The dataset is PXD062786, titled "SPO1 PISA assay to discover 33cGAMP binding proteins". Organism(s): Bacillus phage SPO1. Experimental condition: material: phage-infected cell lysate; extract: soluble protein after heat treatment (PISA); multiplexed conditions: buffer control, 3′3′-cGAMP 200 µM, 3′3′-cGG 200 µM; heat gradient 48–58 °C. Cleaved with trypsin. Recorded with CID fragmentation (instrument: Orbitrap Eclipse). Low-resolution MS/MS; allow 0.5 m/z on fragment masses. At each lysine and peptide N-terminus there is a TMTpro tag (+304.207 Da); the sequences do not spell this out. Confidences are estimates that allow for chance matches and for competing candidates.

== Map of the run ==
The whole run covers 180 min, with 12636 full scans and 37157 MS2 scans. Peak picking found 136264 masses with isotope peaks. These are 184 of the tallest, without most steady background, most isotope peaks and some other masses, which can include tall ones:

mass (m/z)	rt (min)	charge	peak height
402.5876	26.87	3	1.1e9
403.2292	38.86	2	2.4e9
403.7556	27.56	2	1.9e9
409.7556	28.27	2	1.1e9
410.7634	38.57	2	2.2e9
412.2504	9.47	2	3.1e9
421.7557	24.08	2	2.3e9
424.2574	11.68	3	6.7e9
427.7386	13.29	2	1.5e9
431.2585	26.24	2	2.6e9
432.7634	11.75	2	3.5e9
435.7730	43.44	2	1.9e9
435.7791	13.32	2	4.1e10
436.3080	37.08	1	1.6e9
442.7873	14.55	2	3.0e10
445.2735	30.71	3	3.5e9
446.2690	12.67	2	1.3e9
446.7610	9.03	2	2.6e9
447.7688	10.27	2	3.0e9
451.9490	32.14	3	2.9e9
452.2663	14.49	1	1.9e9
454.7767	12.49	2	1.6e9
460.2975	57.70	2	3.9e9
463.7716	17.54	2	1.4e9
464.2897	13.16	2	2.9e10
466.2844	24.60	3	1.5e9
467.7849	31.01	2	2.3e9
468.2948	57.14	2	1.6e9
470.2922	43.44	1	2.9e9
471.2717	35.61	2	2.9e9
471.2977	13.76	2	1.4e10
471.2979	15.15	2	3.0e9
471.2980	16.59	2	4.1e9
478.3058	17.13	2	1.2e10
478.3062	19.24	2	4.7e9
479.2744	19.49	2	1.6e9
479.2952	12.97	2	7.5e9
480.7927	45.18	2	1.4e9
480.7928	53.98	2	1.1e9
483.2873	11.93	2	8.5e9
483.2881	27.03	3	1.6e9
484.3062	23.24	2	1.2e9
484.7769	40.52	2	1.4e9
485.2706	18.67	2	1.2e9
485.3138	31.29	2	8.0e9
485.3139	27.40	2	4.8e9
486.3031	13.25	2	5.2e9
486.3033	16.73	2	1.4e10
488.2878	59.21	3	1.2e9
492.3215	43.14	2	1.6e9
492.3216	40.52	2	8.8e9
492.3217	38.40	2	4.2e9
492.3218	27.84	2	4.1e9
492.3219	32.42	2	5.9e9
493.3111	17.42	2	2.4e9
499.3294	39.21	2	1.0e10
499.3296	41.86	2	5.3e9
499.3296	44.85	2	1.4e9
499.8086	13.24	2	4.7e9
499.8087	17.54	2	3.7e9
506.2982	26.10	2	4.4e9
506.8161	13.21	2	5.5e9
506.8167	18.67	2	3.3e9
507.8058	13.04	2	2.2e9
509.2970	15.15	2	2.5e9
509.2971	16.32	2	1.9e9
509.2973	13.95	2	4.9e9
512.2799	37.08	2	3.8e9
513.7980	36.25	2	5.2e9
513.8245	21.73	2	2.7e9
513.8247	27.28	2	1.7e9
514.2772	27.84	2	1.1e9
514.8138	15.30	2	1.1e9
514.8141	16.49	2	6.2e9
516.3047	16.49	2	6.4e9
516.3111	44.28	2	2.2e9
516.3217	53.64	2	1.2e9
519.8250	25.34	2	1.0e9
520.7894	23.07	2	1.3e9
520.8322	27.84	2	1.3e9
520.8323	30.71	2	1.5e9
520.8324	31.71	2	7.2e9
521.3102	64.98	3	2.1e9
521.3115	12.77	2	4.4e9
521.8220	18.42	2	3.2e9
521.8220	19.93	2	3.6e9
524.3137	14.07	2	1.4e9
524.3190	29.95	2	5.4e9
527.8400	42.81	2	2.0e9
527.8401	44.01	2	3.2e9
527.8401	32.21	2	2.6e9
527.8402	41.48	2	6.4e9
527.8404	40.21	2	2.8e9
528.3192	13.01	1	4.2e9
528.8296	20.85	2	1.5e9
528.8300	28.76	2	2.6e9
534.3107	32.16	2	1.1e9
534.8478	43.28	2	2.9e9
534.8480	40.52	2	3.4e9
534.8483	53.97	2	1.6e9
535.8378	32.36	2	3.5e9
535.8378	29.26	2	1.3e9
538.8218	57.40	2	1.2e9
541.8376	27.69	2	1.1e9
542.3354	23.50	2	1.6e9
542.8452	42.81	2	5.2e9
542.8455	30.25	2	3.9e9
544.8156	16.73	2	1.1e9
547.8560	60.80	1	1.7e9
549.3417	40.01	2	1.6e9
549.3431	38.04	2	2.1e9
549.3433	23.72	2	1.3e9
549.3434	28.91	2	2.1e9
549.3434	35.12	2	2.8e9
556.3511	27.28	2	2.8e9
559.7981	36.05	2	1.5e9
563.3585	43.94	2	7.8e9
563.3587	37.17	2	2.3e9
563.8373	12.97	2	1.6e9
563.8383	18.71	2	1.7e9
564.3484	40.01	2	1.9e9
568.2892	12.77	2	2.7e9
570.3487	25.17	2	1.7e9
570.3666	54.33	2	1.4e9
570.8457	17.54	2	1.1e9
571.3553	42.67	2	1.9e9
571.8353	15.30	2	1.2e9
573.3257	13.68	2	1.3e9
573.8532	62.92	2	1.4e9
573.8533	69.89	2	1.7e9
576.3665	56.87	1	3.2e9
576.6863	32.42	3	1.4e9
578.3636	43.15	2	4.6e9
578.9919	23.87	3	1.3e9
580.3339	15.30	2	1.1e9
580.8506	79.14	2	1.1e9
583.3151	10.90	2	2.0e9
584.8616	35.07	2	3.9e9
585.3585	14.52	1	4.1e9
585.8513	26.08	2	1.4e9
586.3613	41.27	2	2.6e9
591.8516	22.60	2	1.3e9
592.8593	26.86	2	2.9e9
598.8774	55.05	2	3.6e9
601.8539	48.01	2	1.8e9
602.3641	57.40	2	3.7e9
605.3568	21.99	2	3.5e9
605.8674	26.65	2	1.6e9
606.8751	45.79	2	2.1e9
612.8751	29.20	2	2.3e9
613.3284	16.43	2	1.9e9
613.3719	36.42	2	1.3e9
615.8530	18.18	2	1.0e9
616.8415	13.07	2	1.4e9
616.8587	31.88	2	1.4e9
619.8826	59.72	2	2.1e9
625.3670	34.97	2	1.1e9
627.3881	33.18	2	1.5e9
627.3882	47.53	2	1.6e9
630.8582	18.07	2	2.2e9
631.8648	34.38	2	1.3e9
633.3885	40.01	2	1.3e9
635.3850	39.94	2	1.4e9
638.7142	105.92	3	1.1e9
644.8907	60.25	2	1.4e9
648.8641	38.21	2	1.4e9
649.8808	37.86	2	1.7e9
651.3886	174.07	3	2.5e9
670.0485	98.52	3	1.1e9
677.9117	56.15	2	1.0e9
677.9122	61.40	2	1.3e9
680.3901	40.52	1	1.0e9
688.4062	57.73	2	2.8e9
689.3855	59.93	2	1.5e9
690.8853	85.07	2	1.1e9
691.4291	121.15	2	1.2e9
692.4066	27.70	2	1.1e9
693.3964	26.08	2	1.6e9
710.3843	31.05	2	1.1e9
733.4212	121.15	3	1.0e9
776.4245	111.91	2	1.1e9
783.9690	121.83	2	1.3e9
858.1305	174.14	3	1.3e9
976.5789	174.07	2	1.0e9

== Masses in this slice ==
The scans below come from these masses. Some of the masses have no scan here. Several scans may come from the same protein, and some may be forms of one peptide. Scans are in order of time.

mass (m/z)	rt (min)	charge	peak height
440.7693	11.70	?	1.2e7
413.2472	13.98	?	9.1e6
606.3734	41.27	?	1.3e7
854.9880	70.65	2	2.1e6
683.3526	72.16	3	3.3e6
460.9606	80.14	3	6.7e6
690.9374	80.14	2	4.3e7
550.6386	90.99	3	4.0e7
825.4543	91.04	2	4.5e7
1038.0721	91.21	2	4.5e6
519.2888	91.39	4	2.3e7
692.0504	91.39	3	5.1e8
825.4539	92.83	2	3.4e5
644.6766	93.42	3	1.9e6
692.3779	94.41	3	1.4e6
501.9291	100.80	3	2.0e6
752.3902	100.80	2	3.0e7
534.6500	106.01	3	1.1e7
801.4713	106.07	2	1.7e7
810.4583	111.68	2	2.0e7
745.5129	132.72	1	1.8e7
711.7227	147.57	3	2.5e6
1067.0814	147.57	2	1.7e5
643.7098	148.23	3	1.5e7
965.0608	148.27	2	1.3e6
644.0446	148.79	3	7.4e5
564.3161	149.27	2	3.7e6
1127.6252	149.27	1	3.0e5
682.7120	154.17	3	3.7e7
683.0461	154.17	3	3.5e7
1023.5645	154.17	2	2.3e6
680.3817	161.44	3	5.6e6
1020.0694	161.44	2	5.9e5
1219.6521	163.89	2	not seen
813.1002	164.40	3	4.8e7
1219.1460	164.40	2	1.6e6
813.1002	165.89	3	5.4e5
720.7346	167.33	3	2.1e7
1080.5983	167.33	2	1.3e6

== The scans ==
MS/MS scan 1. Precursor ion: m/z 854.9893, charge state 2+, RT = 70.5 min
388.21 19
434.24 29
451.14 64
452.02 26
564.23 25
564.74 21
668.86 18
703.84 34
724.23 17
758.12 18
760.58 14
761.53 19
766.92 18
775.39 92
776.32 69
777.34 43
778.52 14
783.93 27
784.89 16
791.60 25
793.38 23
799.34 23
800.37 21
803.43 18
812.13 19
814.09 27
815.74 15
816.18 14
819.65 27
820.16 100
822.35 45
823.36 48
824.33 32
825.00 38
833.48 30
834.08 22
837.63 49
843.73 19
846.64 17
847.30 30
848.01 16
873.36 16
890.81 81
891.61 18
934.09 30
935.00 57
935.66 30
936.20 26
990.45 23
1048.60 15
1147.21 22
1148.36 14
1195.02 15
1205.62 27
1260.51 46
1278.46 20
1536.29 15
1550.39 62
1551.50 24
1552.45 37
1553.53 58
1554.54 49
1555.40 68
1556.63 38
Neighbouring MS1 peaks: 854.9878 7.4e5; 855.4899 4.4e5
Peptide call: EEGTVNPNLK (prob. 95%)
Peaks accounted for: 434.24 = b_1, 451.14 = y_1, 452.02 = y_1 iso1, 564.23 = y_2, 775.39 = y_4, 820.16 = b_5, 846.64 = precursor-NH3^2+, 934.09 = b_6

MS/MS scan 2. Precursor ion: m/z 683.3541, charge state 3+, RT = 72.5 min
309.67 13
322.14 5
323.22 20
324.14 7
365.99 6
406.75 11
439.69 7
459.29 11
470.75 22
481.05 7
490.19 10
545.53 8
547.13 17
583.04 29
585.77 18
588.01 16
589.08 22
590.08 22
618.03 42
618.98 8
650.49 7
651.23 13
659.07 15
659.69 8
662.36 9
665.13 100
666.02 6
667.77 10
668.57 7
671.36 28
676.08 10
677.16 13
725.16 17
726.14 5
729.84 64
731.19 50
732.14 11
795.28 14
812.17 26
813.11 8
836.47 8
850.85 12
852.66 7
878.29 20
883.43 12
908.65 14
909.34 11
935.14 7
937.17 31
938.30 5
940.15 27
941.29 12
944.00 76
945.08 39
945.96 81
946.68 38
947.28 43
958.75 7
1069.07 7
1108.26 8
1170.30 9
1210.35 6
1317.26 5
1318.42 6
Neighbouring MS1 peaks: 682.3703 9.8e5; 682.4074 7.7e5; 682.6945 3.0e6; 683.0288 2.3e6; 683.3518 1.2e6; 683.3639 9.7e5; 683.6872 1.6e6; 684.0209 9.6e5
Peptide call: QNAIFTEGASHENIGR (prob. 99%)
Peaks accounted for: 309.67 = b_3^2+, 365.99 = b_4^2+, 406.75 = y_7^2+, 470.75 = y_9^2+, 490.19 = b_6^2+, 547.13 = b_2, 583.04 = b_8^2+, 585.77 = y_11^2+, 588.01 = y_5, 590.08 = a_3, 618.03 = b_3, 618.98 = b_3 iso1, 659.07 = y_12^2+, 662.36 = b_10^2+, 677.16 = precursor-H2O^3+, 725.16 = y_6, 726.14 = y_6 iso1, 731.19 = b_4, 732.14 = b_4 iso1, 795.28 = b_12^2+, 812.17 = y_7, 813.11 = y_7 iso1, 852.66 = b_13^2+, 878.29 = b_5, 908.65 = b_14^2+, 937.17 = b_15^2+, 940.15 = y_9, 941.29 = y_9 iso1, 1108.26 = b_7, 1170.30 = y_11, 1317.26 = y_12

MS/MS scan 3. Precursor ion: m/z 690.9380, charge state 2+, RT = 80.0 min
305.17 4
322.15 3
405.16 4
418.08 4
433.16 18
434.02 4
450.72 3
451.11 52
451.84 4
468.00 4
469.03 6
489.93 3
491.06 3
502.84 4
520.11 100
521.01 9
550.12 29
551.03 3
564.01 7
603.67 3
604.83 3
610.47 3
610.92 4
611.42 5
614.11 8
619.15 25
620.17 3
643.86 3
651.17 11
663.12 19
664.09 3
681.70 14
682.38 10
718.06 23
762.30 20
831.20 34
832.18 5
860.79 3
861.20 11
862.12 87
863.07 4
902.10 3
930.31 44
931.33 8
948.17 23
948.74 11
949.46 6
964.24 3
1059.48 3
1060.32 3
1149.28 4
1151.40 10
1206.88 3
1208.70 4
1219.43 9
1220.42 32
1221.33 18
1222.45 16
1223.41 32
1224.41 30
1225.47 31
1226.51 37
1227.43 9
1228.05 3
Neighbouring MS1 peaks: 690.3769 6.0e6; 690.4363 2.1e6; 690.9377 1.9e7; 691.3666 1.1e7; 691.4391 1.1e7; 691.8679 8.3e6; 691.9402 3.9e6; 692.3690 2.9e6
Peptide call: QGEVLVK (prob. 95%)
Peaks accounted for: 405.16 = a_1, 433.16 = b_1 or y_1-H2O, 451.11 = y_1, 489.93 = b_2, 550.12 = y_2, 551.03 = y_2 iso1, 619.15 = b_3, 620.17 = b_3 iso1, 663.12 = y_3, 664.09 = y_3 iso1, 681.70 = precursor-H2O^2+, 718.06 = b_4, 762.30 = y_4, 831.20 = b_5, 832.18 = b_5 iso1, 930.31 = b_6, 931.33 = b_6 iso1, 948.17 = y_6

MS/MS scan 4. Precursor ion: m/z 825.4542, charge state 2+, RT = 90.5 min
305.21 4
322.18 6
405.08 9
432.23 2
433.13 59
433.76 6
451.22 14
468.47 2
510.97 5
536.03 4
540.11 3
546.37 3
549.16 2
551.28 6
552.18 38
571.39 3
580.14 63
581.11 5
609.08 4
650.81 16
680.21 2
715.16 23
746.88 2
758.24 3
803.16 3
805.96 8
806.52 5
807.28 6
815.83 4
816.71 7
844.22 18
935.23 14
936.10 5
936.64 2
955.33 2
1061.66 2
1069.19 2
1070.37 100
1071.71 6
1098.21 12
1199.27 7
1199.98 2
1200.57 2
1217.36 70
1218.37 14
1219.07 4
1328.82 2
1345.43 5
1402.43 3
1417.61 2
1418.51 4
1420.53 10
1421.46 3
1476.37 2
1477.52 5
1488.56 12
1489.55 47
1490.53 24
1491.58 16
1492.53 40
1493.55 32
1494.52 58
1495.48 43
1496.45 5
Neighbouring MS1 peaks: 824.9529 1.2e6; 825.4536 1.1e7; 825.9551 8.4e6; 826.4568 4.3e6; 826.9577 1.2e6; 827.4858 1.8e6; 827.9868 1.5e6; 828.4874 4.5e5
Peptide call: QFPEEYTK (prob. 99%)
Peaks accounted for: 405.08 = a_1, 433.13 = b_1, 451.22 = y_1, 552.18 = y_2, 580.14 = b_2, 581.11 = b_2 iso1, 609.08 = y_7^2+, 715.16 = y_3, 844.22 = y_4, 935.23 = b_5, 936.10 = b_5 iso1, 955.33 = y_5-H2O, 1070.37 = y_6, 1098.21 = b_6, 1199.27 = b_7, 1217.36 = y_7, 1218.37 = y_7 iso1

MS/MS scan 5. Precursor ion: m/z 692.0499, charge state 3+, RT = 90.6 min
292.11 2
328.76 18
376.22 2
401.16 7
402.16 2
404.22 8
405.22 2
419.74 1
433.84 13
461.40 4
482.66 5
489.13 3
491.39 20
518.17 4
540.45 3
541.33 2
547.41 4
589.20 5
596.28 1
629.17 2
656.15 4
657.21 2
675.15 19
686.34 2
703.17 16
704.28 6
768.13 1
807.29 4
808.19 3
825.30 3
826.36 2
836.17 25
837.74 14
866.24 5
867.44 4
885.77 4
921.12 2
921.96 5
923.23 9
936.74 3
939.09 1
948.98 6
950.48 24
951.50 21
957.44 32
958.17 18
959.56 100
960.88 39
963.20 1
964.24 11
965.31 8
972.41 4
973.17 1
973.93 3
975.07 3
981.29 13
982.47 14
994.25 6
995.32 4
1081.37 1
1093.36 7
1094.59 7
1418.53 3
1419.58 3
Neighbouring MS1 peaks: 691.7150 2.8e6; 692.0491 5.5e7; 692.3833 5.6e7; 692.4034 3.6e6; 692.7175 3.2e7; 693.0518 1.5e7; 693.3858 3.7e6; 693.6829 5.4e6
Peptide call: VGGANYQVPVEVRPER (prob. 99%)
Peaks accounted for: 328.76 = y_5^2+, 376.22 = a_1, 401.16 = y_3, 402.16 = y_3 iso1, 404.22 = b_1, 405.22 = b_1 iso1, 433.84 = b_6^2+ or y_7-H2O^2+, 491.39 = y_8^2+, 518.17 = b_3, 589.20 = b_4, 656.15 = y_5, 657.21 = y_5 iso1, 675.15 = a_5, 703.17 = b_5, 704.28 = b_5 iso1, 807.29 = y_14^2+, 836.17 = y_15^2+, 837.74 = b_13^2+, 885.77 = b_14^2+, 950.48 = b_15^2+, 964.24 = y_8-NH3, 965.31 = y_8-NH3 iso1, 981.29 = y_8, 994.25 = b_7, 995.32 = b_7 iso1, 1093.36 = b_8, 1418.53 = b_11

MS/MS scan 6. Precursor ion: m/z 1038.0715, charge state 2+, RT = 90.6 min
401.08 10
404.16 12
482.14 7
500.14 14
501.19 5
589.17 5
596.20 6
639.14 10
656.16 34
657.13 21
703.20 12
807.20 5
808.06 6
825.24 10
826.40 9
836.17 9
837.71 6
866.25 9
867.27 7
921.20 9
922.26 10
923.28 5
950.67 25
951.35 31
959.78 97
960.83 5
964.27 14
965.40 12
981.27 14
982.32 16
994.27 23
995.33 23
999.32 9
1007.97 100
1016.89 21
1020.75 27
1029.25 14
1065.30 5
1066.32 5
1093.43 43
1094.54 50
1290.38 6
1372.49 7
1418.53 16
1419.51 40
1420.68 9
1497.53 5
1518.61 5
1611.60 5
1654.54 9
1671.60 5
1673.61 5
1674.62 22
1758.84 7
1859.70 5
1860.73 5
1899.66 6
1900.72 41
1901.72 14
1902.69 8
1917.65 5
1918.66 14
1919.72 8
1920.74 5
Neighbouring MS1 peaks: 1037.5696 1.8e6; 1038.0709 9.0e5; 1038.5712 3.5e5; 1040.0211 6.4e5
Peptide call: VGGANYQVPVEVRPER isolated at M+1 (prob. 98%)
Peaks accounted for: 401.08 = y_3, 404.16 = b_1, 482.14 = y_8-H2O^2+, 500.14 = b_3-H2O, 501.19 = b_3-H2O iso1, 589.17 = b_4, 639.14 = y_5-NH3, 656.16 = y_5, 703.20 = b_5, 807.20 = y_14^2+, 836.17 = y_15^2+, 866.25 = b_6, 964.27 = y_8-NH3, 981.27 = y_8, 994.27 = b_7, 1093.43 = b_8, 1418.53 = b_11, 1673.61 = b_13

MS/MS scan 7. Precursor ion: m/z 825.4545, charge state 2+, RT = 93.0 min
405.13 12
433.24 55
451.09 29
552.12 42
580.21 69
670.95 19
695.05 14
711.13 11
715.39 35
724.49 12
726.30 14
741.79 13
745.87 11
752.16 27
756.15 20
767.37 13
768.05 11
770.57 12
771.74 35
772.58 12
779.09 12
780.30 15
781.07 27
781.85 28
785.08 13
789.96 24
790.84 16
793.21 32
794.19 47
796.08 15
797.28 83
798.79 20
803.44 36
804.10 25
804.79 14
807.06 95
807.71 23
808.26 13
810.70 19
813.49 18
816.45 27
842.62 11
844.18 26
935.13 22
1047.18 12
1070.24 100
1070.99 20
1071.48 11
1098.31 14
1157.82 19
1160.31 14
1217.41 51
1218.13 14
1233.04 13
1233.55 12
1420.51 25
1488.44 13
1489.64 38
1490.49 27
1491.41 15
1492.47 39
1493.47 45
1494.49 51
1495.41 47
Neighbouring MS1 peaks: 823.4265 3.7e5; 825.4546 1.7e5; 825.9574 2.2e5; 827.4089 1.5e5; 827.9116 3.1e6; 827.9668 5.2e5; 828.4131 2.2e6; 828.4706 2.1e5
The same precursor as scan 4, but 3 min later. Recurring here: scan 4's b_2, b_5, b_6, y_1, y_3, y_4, y_6 and y_7.
Peptide call: QFPEEYTK (prob. 99%)
Peaks accounted for: 405.13 = a_1, 433.24 = b_1 or y_1-H2O, 451.09 = y_1, 552.12 = y_2 or a_2, 580.21 = b_2, 715.39 = y_3, 816.45 = precursor-H2O^2+, 844.18 = y_4, 935.13 = b_5, 1070.24 = y_6, 1098.31 = b_6, 1217.41 = y_7

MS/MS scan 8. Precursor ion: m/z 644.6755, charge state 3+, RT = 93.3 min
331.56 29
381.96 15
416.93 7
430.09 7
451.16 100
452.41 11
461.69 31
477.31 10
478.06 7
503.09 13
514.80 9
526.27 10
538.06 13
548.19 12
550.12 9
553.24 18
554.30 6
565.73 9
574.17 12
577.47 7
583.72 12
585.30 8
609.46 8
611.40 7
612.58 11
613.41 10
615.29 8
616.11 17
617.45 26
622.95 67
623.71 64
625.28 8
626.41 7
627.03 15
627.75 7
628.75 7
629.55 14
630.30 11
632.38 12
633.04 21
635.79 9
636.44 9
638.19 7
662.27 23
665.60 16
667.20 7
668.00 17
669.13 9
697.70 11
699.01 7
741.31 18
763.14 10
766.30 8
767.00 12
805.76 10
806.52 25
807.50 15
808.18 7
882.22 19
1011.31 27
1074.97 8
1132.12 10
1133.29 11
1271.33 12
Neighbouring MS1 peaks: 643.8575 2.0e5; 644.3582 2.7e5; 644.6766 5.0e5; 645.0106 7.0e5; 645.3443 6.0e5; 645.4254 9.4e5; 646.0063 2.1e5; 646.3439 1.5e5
Peptide call: VVIM[+15.9949]TDADVDGAHIR (prob. 90%)
Peaks accounted for: 477.31 = y_9^2+ or y_13^3+, 503.09 = b_2, 553.24 = y_5, 554.30 = y_5 iso1, 574.17 = b_8-H2O^2+, 585.30 = y_11^2+, 616.11 = b_3, 633.04 = b_9^2+, 668.00 = y_6, 669.13 = y_6 iso1, 763.14 = b_4, 882.22 = y_8

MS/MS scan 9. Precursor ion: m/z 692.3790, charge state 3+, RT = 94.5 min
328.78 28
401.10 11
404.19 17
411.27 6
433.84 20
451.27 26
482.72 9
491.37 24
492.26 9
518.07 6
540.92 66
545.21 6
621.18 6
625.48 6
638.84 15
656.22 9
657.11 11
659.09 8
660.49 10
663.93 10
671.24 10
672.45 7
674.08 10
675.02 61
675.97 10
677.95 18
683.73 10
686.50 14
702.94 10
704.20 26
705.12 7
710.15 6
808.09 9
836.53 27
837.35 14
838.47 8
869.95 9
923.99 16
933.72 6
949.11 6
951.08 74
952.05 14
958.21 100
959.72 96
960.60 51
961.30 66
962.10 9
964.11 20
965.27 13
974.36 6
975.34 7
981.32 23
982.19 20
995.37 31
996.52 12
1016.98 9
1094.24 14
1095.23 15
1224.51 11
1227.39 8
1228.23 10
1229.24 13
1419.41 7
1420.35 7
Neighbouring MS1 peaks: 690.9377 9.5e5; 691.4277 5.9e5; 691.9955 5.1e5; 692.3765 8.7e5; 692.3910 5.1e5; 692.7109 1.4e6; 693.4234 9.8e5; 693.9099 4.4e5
Relative to scan 5, the neutral mass is about 0.99 Da heavier. The peaks in common include that scan's b_1, b_3, y_3, y_5, y_5^2+, y_8, y_8^2+ and y_15^2+.
Peptide call: VGGAN[+0.9840]YQVPVEVRPER (prob. 80%); VGGANYQ[+0.9840]VPVEVRPER (prob. 15%)
Fragments explained for the leading candidate: 328.78 = y_5^2+, 401.10 = y_3, 404.19 = b_1, 491.37 = y_8^2+, 518.07 = b_3, 540.92 = y_9^2+, 656.22 = y_5, 704.20 = b_5, 705.12 = b_5 iso1, 710.15 = b_11^2+, 808.09 = y_14^2+, 836.53 = y_15^2+, 951.08 = b_15^2+, 981.32 = y_8, 995.37 = b_7, 996.52 = b_7 iso1, 1094.24 = b_8, 1419.41 = b_11, 1420.35 = b_11 iso1

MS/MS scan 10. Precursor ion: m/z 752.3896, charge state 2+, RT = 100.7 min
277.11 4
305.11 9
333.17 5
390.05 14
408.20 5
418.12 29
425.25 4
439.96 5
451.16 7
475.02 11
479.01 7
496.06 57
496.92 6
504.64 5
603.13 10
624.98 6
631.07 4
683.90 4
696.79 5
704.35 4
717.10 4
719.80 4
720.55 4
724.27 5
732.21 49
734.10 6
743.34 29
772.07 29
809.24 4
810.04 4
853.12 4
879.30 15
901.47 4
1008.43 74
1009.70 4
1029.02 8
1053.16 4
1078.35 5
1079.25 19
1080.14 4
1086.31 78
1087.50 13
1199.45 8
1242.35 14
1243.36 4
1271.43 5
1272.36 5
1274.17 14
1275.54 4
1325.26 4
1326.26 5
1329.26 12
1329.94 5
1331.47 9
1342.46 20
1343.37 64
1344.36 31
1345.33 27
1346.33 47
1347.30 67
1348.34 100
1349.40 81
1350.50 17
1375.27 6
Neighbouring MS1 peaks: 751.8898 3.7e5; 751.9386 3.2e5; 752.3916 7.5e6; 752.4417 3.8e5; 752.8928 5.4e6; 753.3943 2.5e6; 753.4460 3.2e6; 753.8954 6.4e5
Peptide call: LGQEFEAYSR (prob. 99%)
Peaks accounted for: 390.05 = a_1, 418.12 = b_1, 425.25 = y_3, 451.16 = y_7^2+, 475.02 = b_2, 479.01 = y_4-NH3, 496.06 = y_4, 496.92 = y_4 iso1, 603.13 = b_3, 624.98 = y_5, 704.35 = a_4, 732.21 = b_4, 743.34 = precursor-H2O^2+, 772.07 = y_6, 879.30 = b_5, 1008.43 = b_6, 1079.25 = b_7, 1080.14 = b_7 iso1, 1086.31 = y_9, 1087.50 = y_9 iso1, 1242.35 = b_8, 1243.36 = b_8 iso1, 1329.26 = b_9

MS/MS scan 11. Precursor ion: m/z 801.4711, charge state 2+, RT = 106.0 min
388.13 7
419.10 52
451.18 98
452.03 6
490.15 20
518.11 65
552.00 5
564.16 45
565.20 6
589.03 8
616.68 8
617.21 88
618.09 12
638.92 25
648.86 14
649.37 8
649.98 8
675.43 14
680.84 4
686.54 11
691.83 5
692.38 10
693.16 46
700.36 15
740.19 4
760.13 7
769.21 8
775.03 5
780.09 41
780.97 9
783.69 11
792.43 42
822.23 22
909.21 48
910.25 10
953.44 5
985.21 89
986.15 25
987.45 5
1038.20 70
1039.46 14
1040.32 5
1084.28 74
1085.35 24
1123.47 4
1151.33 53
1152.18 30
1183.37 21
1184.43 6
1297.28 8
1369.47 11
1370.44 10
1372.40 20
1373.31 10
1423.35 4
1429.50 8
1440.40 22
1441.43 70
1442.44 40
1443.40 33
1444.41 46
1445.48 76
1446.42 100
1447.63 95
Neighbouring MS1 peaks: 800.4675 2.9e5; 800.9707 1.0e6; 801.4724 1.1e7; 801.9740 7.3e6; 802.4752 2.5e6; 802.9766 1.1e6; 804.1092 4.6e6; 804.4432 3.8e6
Peptide call: NVVYEEIK (prob. 99%)
Peaks accounted for: 419.10 = b_1, 451.18 = y_1, 452.03 = y_1 iso1, 490.15 = a_2, 518.11 = b_2, 564.16 = y_2, 565.20 = y_2 iso1, 589.03 = a_3, 617.21 = b_3, 618.09 = b_3 iso1, 693.16 = y_3, 780.09 = b_4, 780.97 = b_4 iso1, 792.43 = precursor-H2O^2+, 822.23 = y_4, 909.21 = b_5, 910.25 = b_5 iso1, 985.21 = y_5, 986.15 = y_5 iso1, 1038.20 = b_6, 1084.28 = y_6, 1085.35 = y_6 iso1, 1123.47 = a_7, 1151.33 = b_7, 1152.18 = b_7 iso1, 1183.37 = y_7, 1184.43 = y_7 iso1

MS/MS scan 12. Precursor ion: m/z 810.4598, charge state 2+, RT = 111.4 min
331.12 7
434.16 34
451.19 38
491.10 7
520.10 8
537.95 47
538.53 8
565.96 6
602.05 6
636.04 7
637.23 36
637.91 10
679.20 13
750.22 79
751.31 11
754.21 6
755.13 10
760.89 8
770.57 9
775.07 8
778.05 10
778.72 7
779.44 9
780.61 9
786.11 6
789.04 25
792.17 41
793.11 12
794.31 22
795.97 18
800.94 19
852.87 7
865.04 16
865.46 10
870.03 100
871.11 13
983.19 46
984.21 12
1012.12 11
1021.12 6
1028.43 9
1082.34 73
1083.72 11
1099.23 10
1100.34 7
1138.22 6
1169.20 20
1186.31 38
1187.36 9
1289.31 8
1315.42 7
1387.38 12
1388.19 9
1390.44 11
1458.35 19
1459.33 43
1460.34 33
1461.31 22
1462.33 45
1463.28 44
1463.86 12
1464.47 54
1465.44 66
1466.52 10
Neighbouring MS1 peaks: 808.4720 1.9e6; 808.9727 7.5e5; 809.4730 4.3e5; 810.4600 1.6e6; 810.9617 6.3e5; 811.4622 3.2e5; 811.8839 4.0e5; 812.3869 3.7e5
Peptide call: ESSFDIVSK (prob. 99%)
Peaks accounted for: 434.16 = b_1, 451.19 = y_1, 520.10 = y_2-H2O, 537.95 = y_2, 637.23 = y_3, 750.22 = y_4, 751.31 = y_4 iso1, 755.13 = b_4, 865.04 = y_5, 870.03 = b_5, 871.11 = b_5 iso1, 983.19 = b_6, 984.21 = b_6 iso1, 1012.12 = y_6, 1082.34 = b_7, 1099.23 = y_7, 1100.34 = y_7 iso1, 1169.20 = b_8, 1186.31 = y_8, 1187.36 = y_8 iso1

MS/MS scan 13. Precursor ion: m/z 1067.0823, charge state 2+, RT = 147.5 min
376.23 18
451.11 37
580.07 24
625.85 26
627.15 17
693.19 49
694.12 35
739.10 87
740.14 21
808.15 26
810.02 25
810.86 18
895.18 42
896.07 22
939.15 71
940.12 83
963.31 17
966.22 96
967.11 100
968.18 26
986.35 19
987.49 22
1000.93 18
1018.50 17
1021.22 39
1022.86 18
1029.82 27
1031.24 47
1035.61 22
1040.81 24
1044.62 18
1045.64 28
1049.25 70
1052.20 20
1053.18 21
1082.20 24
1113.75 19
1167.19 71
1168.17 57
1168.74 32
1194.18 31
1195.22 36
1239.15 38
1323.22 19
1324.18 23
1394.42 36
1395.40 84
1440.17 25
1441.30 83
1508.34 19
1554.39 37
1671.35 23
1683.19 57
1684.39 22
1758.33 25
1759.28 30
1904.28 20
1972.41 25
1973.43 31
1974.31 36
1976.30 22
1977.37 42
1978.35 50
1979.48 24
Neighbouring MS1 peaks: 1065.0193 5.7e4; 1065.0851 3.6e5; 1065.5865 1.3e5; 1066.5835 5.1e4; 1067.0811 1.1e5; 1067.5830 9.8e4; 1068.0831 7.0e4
Peptide call: ASYIAELDASDIEK (prob. 99%)
Peaks accounted for: 376.23 = b_1, 451.11 = y_1, 580.07 = y_2, 625.85 = b_3, 693.19 = y_3, 739.10 = b_4, 740.14 = b_4 iso1, 808.15 = y_4, 810.02 = b_5, 895.18 = y_5, 896.07 = y_5 iso1, 939.15 = b_6, 966.22 = y_6, 1052.20 = b_7, 1167.19 = b_8, 1168.17 = b_8 iso1, 1194.18 = y_8, 1323.22 = y_9, 1394.42 = y_10

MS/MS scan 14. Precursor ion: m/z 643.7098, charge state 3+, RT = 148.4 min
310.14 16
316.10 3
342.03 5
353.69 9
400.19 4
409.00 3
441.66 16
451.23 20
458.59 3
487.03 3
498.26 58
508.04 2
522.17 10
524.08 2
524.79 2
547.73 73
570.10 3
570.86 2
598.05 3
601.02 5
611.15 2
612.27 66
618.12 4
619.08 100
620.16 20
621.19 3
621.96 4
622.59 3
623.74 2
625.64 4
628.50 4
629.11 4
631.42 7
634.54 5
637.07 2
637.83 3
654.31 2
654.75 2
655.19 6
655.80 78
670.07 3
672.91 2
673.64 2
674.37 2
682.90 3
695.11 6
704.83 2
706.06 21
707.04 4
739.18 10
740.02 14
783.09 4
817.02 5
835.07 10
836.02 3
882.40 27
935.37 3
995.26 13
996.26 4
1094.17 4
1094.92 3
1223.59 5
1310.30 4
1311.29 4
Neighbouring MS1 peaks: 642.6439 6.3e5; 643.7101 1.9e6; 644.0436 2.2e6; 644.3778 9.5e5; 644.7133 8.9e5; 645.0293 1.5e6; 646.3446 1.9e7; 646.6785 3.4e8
Peptide call: SDYLVIVESPAK (prob. 99%)
Peaks accounted for: 310.14 = y_3^2+, 353.69 = y_4^2+, 441.66 = b_5^2+, 451.23 = y_1, 498.26 = b_6^2+, 522.17 = y_2, 524.08 = y_7^2+, 547.73 = b_7^2+, 612.27 = b_8^2+, 619.08 = y_3, 620.16 = y_3 iso1, 655.80 = b_9^2+, 670.07 = b_3, 706.06 = y_4, 707.04 = y_4 iso1, 740.02 = b_11^2+, 783.09 = b_4, 835.07 = y_5, 836.02 = y_5 iso1, 882.40 = b_5, 995.26 = b_6, 996.26 = b_6 iso1, 1223.59 = b_8

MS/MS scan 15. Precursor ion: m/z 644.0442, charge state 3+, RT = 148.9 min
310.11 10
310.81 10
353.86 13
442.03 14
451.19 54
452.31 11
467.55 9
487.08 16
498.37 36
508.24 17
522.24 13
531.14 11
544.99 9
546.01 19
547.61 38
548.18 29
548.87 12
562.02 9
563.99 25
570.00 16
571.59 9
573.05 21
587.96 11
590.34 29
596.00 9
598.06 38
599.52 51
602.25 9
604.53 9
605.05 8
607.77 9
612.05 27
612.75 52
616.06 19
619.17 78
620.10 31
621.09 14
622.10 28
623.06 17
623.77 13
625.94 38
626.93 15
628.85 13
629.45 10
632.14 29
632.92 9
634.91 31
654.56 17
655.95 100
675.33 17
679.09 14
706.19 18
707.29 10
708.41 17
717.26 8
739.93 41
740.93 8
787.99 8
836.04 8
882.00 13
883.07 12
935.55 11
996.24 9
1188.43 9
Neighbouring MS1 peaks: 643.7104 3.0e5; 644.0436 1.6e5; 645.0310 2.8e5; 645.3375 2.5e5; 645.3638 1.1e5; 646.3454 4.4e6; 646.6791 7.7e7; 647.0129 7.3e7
Peptide call: SDYLVIVESPAK isolated at M+1 (prob. 90%)
Peaks accounted for: 310.11 = y_3^2+, 451.19 = y_1, 452.31 = y_1 iso1, 467.55 = y_6^2+, 498.37 = b_6^2+, 522.24 = y_2, 547.61 = b_7^2+, 602.25 = y_3-NH3, 612.75 = b_8^2+, 619.17 = y_3, 620.10 = y_3 iso1, 655.95 = b_9^2+, 706.19 = y_4, 707.29 = y_4 iso1, 739.93 = b_11^2+

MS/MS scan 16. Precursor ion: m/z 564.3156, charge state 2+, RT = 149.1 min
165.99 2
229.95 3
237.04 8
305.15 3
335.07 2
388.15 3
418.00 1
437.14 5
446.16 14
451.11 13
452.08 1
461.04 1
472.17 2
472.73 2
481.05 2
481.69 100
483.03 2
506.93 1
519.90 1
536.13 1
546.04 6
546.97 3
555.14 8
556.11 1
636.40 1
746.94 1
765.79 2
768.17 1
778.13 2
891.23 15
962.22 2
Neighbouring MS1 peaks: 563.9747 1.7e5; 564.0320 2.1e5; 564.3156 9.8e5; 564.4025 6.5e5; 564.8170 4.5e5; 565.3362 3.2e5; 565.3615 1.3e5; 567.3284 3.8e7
Peptide call: LSDGTLAF (prob. 99%)
Peaks accounted for: 165.99 = y_1, 237.04 = y_2, 451.11 = y_4, 452.08 = y_4 iso1, 555.14 = precursor-H2O^2+, 778.13 = b_5, 891.23 = b_6, 962.22 = b_7

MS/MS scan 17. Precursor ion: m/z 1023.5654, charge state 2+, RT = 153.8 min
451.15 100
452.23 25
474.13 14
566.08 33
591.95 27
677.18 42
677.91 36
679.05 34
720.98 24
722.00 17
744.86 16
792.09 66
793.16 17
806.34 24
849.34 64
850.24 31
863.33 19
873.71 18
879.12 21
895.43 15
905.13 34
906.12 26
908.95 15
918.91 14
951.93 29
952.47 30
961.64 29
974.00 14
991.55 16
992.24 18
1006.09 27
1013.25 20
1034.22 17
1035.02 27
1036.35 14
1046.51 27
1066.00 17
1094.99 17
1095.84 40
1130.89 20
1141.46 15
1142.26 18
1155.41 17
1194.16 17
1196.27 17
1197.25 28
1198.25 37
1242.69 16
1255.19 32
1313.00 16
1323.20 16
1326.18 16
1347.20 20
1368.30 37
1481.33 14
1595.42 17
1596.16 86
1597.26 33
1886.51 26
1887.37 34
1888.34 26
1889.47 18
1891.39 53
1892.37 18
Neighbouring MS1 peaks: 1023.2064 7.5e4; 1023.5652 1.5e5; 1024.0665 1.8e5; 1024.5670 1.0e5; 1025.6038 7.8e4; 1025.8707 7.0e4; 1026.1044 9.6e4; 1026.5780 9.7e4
Peptide call: SAEEALEYGLIDK (prob. 99%)
Peaks accounted for: 451.15 = y_1, 452.23 = y_1 iso1, 566.08 = y_2, 591.95 = b_3, 720.98 = b_4, 792.09 = b_5 or y_4, 849.34 = y_5, 850.24 = y_5 iso1, 905.13 = b_6, 1034.22 = b_7, 1141.46 = y_7, 1197.25 = b_8, 1595.42 = b_12

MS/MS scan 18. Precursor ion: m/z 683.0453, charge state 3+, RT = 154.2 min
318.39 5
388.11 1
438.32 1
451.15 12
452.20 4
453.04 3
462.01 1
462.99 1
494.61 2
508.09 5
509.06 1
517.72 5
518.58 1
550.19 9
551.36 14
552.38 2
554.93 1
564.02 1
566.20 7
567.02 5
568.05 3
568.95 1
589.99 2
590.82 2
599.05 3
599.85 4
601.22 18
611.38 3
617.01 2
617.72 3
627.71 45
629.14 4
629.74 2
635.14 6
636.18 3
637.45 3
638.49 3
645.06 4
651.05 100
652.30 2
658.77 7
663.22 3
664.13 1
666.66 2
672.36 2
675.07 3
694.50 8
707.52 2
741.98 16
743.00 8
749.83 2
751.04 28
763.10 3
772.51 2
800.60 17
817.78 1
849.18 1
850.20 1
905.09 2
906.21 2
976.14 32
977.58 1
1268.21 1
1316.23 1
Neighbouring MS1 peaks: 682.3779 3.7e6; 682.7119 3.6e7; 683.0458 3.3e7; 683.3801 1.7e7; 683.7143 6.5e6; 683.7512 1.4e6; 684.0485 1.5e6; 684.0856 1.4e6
Peptide call: SAEEALEYGLIDK isolated at M+1 (prob. 35%)
Peaks accounted for: 451.15 = y_1, 452.20 = y_1 iso1, 517.72 = b_7^2+, 566.20 = y_2, 627.71 = b_9^2+ or y_8^2+

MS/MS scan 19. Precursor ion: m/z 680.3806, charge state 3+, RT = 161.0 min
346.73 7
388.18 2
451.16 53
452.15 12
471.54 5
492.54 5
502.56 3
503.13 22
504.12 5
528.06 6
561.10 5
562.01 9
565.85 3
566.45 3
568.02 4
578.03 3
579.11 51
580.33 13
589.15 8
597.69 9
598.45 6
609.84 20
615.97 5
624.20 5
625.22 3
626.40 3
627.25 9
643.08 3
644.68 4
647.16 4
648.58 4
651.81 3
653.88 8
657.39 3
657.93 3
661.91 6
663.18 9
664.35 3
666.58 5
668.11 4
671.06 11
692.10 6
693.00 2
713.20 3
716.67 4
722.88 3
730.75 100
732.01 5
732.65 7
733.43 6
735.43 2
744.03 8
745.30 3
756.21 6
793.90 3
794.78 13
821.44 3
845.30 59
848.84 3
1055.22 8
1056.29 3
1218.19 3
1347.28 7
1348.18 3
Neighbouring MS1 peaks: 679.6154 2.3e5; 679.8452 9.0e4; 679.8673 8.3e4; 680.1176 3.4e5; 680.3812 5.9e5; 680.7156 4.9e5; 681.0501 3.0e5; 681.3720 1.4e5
Peptide call: YDYVPLYEIQK (prob. 99%)
Peaks accounted for: 451.16 = y_1, 452.15 = y_1 iso1, 471.54 = b_5^2+, 492.54 = y_5^2+, 528.06 = b_6^2+, 561.10 = y_2-H2O, 562.01 = y_2-NH3, 579.11 = y_2, 589.15 = y_7-NH3^2+ or y_7-H2O^2+, 597.69 = y_7^2+, 609.84 = b_7^2+, 647.16 = y_8^2+, 692.10 = y_3, 693.00 = y_3 iso1, 730.75 = b_9^2+, 794.78 = b_10^2+, 821.44 = y_4, 845.30 = b_4, 1055.22 = b_6, 1056.29 = b_6 iso1

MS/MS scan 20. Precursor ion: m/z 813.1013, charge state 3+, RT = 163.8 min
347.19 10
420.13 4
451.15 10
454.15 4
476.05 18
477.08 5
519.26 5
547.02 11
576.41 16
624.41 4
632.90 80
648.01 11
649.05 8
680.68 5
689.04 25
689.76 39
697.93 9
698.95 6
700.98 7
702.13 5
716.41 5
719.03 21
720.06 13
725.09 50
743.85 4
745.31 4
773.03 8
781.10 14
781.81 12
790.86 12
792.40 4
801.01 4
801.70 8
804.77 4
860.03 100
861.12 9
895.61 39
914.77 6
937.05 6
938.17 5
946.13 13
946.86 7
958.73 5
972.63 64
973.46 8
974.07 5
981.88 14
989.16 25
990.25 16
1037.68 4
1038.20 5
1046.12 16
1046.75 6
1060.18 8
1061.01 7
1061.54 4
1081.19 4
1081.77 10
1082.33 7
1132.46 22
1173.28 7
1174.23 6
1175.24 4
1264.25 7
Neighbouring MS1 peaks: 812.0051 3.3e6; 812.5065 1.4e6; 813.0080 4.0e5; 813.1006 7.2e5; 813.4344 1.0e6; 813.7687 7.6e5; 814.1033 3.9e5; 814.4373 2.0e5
Peptide call: ETYPELNIIAGNVATAEATR (prob. 99%)
Peaks accounted for: 347.19 = y_3, 476.05 = y_4, 477.08 = y_4 iso1, 547.02 = y_5, 632.90 = b_8^2+, 648.01 = y_6, 697.93 = b_3, 719.03 = y_7, 725.09 = b_10^2+, 860.03 = b_13^2+, 895.61 = b_14^2+, 946.13 = b_15^2+, 972.63 = b_16-H2O^2+, 981.88 = b_16^2+, 989.16 = y_10, 990.25 = y_10 iso1, 1046.12 = b_17^2+, 1060.18 = y_11, 1081.77 = b_18^2+, 1132.46 = b_19^2+, 1173.28 = y_12

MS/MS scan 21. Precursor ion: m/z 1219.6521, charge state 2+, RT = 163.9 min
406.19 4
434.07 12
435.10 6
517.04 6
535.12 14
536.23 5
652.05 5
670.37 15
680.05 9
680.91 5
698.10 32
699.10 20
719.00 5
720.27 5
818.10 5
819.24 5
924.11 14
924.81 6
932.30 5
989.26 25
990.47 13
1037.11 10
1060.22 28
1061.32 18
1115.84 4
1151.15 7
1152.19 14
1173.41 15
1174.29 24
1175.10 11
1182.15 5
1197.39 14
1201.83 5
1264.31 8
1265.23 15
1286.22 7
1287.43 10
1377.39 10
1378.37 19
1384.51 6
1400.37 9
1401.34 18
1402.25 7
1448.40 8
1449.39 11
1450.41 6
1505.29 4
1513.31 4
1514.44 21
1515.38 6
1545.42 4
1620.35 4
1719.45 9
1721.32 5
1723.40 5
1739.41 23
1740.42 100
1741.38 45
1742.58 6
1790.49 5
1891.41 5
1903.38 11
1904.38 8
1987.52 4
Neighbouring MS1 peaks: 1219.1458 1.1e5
Peptide call: ETYPELNIIAGNVATAEATR isolated at M+1 (prob. 50%); ETYPELN[+0.9840]IIAGNVATAEATR (prob. 35%); ETYPELNIIAGN[+0.9840]VATAEATR (prob. 15%)
Fragments explained for the leading candidate: 406.19 = a_1, 434.07 = b_1, 517.04 = b_2-H2O, 535.12 = b_2, 536.23 = b_2 iso1, 670.37 = a_3, 680.05 = b_3-H2O, 698.10 = b_3, 719.00 = y_7, 818.10 = y_8, 924.11 = b_5, 932.30 = y_9, 989.26 = y_10, 1037.11 = b_6, 1060.22 = y_11, 1061.32 = y_11 iso1, 1151.15 = b_7, 1173.41 = y_12, 1264.31 = b_8, 1377.39 = b_9, 1400.37 = y_14, 1448.40 = b_10

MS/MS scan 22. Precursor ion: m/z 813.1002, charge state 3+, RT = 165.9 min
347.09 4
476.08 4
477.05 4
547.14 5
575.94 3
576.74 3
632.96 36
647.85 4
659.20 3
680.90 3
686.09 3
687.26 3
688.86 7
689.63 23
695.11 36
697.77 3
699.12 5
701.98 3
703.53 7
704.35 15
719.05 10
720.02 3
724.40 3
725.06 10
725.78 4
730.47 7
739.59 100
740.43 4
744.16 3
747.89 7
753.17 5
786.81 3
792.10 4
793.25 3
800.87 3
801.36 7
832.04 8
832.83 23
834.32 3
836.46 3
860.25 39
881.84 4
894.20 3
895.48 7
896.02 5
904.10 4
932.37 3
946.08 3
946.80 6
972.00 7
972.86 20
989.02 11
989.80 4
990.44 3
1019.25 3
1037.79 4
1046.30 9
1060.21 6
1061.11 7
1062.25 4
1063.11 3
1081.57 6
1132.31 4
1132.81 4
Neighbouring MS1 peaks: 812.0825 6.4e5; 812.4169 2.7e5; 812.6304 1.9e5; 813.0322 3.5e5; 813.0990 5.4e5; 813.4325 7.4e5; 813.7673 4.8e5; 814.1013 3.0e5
The same precursor as scan 20, but 2 min later. The peaks in common include that scan's b_13^2+, b_17^2+, y_3, y_4, y_5, y_7, y_10 and y_11.
Peptide call: ETYPELNIIAGNVATAEATR (prob. 90%)
Peaks accounted for: 347.09 = y_3, 476.08 = y_4, 547.14 = y_5, 632.96 = b_8^2+, 689.63 = b_9^2+, 719.05 = y_7, 720.02 = y_7 iso1, 725.06 = b_10^2+, 860.25 = b_13^2+, 932.37 = y_9, 972.86 = b_16-H2O^2+ or b_16-NH3^2+, 989.02 = y_10, 1019.25 = b_6-H2O, 1046.30 = b_17^2+, 1060.21 = y_11

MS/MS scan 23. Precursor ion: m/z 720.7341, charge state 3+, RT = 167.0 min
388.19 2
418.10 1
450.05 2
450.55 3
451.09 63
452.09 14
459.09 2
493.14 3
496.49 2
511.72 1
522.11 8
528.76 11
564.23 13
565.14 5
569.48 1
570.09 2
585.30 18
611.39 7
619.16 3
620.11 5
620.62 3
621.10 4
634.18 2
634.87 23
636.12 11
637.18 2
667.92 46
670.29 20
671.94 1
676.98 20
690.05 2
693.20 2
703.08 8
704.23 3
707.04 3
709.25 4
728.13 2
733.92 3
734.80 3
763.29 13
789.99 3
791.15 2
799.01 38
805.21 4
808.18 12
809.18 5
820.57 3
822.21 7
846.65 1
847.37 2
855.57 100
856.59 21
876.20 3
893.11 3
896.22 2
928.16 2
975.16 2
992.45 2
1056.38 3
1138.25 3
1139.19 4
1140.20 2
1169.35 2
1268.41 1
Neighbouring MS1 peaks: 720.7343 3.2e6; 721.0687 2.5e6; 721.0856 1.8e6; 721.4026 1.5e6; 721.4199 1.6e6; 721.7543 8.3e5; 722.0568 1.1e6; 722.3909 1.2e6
Peptide call: YLEGEEITIDELK (prob. 99%)
Peaks accounted for: 451.09 = y_1, 452.09 = y_1 iso1, 564.23 = y_2, 565.14 = y_2 iso1, 620.11 = b_8^2+, 667.92 = b_9-H2O^2+, 676.98 = b_9^2+, 693.20 = y_3, 799.01 = b_11^2+, 808.18 = y_4, 809.18 = y_4 iso1, 855.57 = b_12^2+, 1138.25 = b_7

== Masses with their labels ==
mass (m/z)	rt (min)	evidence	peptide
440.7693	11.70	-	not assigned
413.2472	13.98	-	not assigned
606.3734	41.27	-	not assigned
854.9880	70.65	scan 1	EEGTVNPNLK
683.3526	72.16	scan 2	QNAIFTEGASHENIGR
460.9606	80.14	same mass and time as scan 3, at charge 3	QGEVLVK
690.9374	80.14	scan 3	QGEVLVK
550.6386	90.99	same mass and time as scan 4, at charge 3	QFPEEYTK
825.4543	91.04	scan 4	QFPEEYTK
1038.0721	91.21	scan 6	VGGANYQVPVEVRPER isolated at M+1
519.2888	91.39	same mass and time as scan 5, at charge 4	VGGANYQVPVEVRPER
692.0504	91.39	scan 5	VGGANYQVPVEVRPER
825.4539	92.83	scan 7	QFPEEYTK
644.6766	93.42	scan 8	VVIM[+15.9949]TDADVDGAHIR
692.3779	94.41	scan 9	VGGAN[+0.9840]YQVPVEVRPER (site uncertain)
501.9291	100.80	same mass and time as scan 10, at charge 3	LGQEFEAYSR
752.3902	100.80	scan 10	LGQEFEAYSR
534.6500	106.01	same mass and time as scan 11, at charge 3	NVVYEEIK
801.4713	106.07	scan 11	NVVYEEIK
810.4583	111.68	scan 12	ESSFDIVSK
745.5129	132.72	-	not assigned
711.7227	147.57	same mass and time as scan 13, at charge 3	ASYIAELDASDIEK
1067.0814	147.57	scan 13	ASYIAELDASDIEK
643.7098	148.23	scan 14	SDYLVIVESPAK
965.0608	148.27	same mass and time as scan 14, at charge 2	SDYLVIVESPAK
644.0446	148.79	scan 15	SDYLVIVESPAK isolated at M+1
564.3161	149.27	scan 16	LSDGTLAF
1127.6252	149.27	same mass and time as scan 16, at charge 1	LSDGTLAF
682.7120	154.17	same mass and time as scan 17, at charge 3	SAEEALEYGLIDK
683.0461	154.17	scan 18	SAEEALEYGLIDK isolated at M+1 (only a guess)
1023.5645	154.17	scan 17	SAEEALEYGLIDK
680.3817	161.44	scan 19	YDYVPLYEIQK
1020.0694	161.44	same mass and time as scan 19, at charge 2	YDYVPLYEIQK
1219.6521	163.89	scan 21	ETYPELNIIAGNVATAEATR isolated at M+1 (uncertain)
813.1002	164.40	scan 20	ETYPELNIIAGNVATAEATR
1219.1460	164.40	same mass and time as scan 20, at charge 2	ETYPELNIIAGNVATAEATR
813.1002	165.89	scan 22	ETYPELNIIAGNVATAEATR
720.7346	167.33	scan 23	YLEGEEITIDELK
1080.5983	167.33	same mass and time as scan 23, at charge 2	YLEGEEITIDELK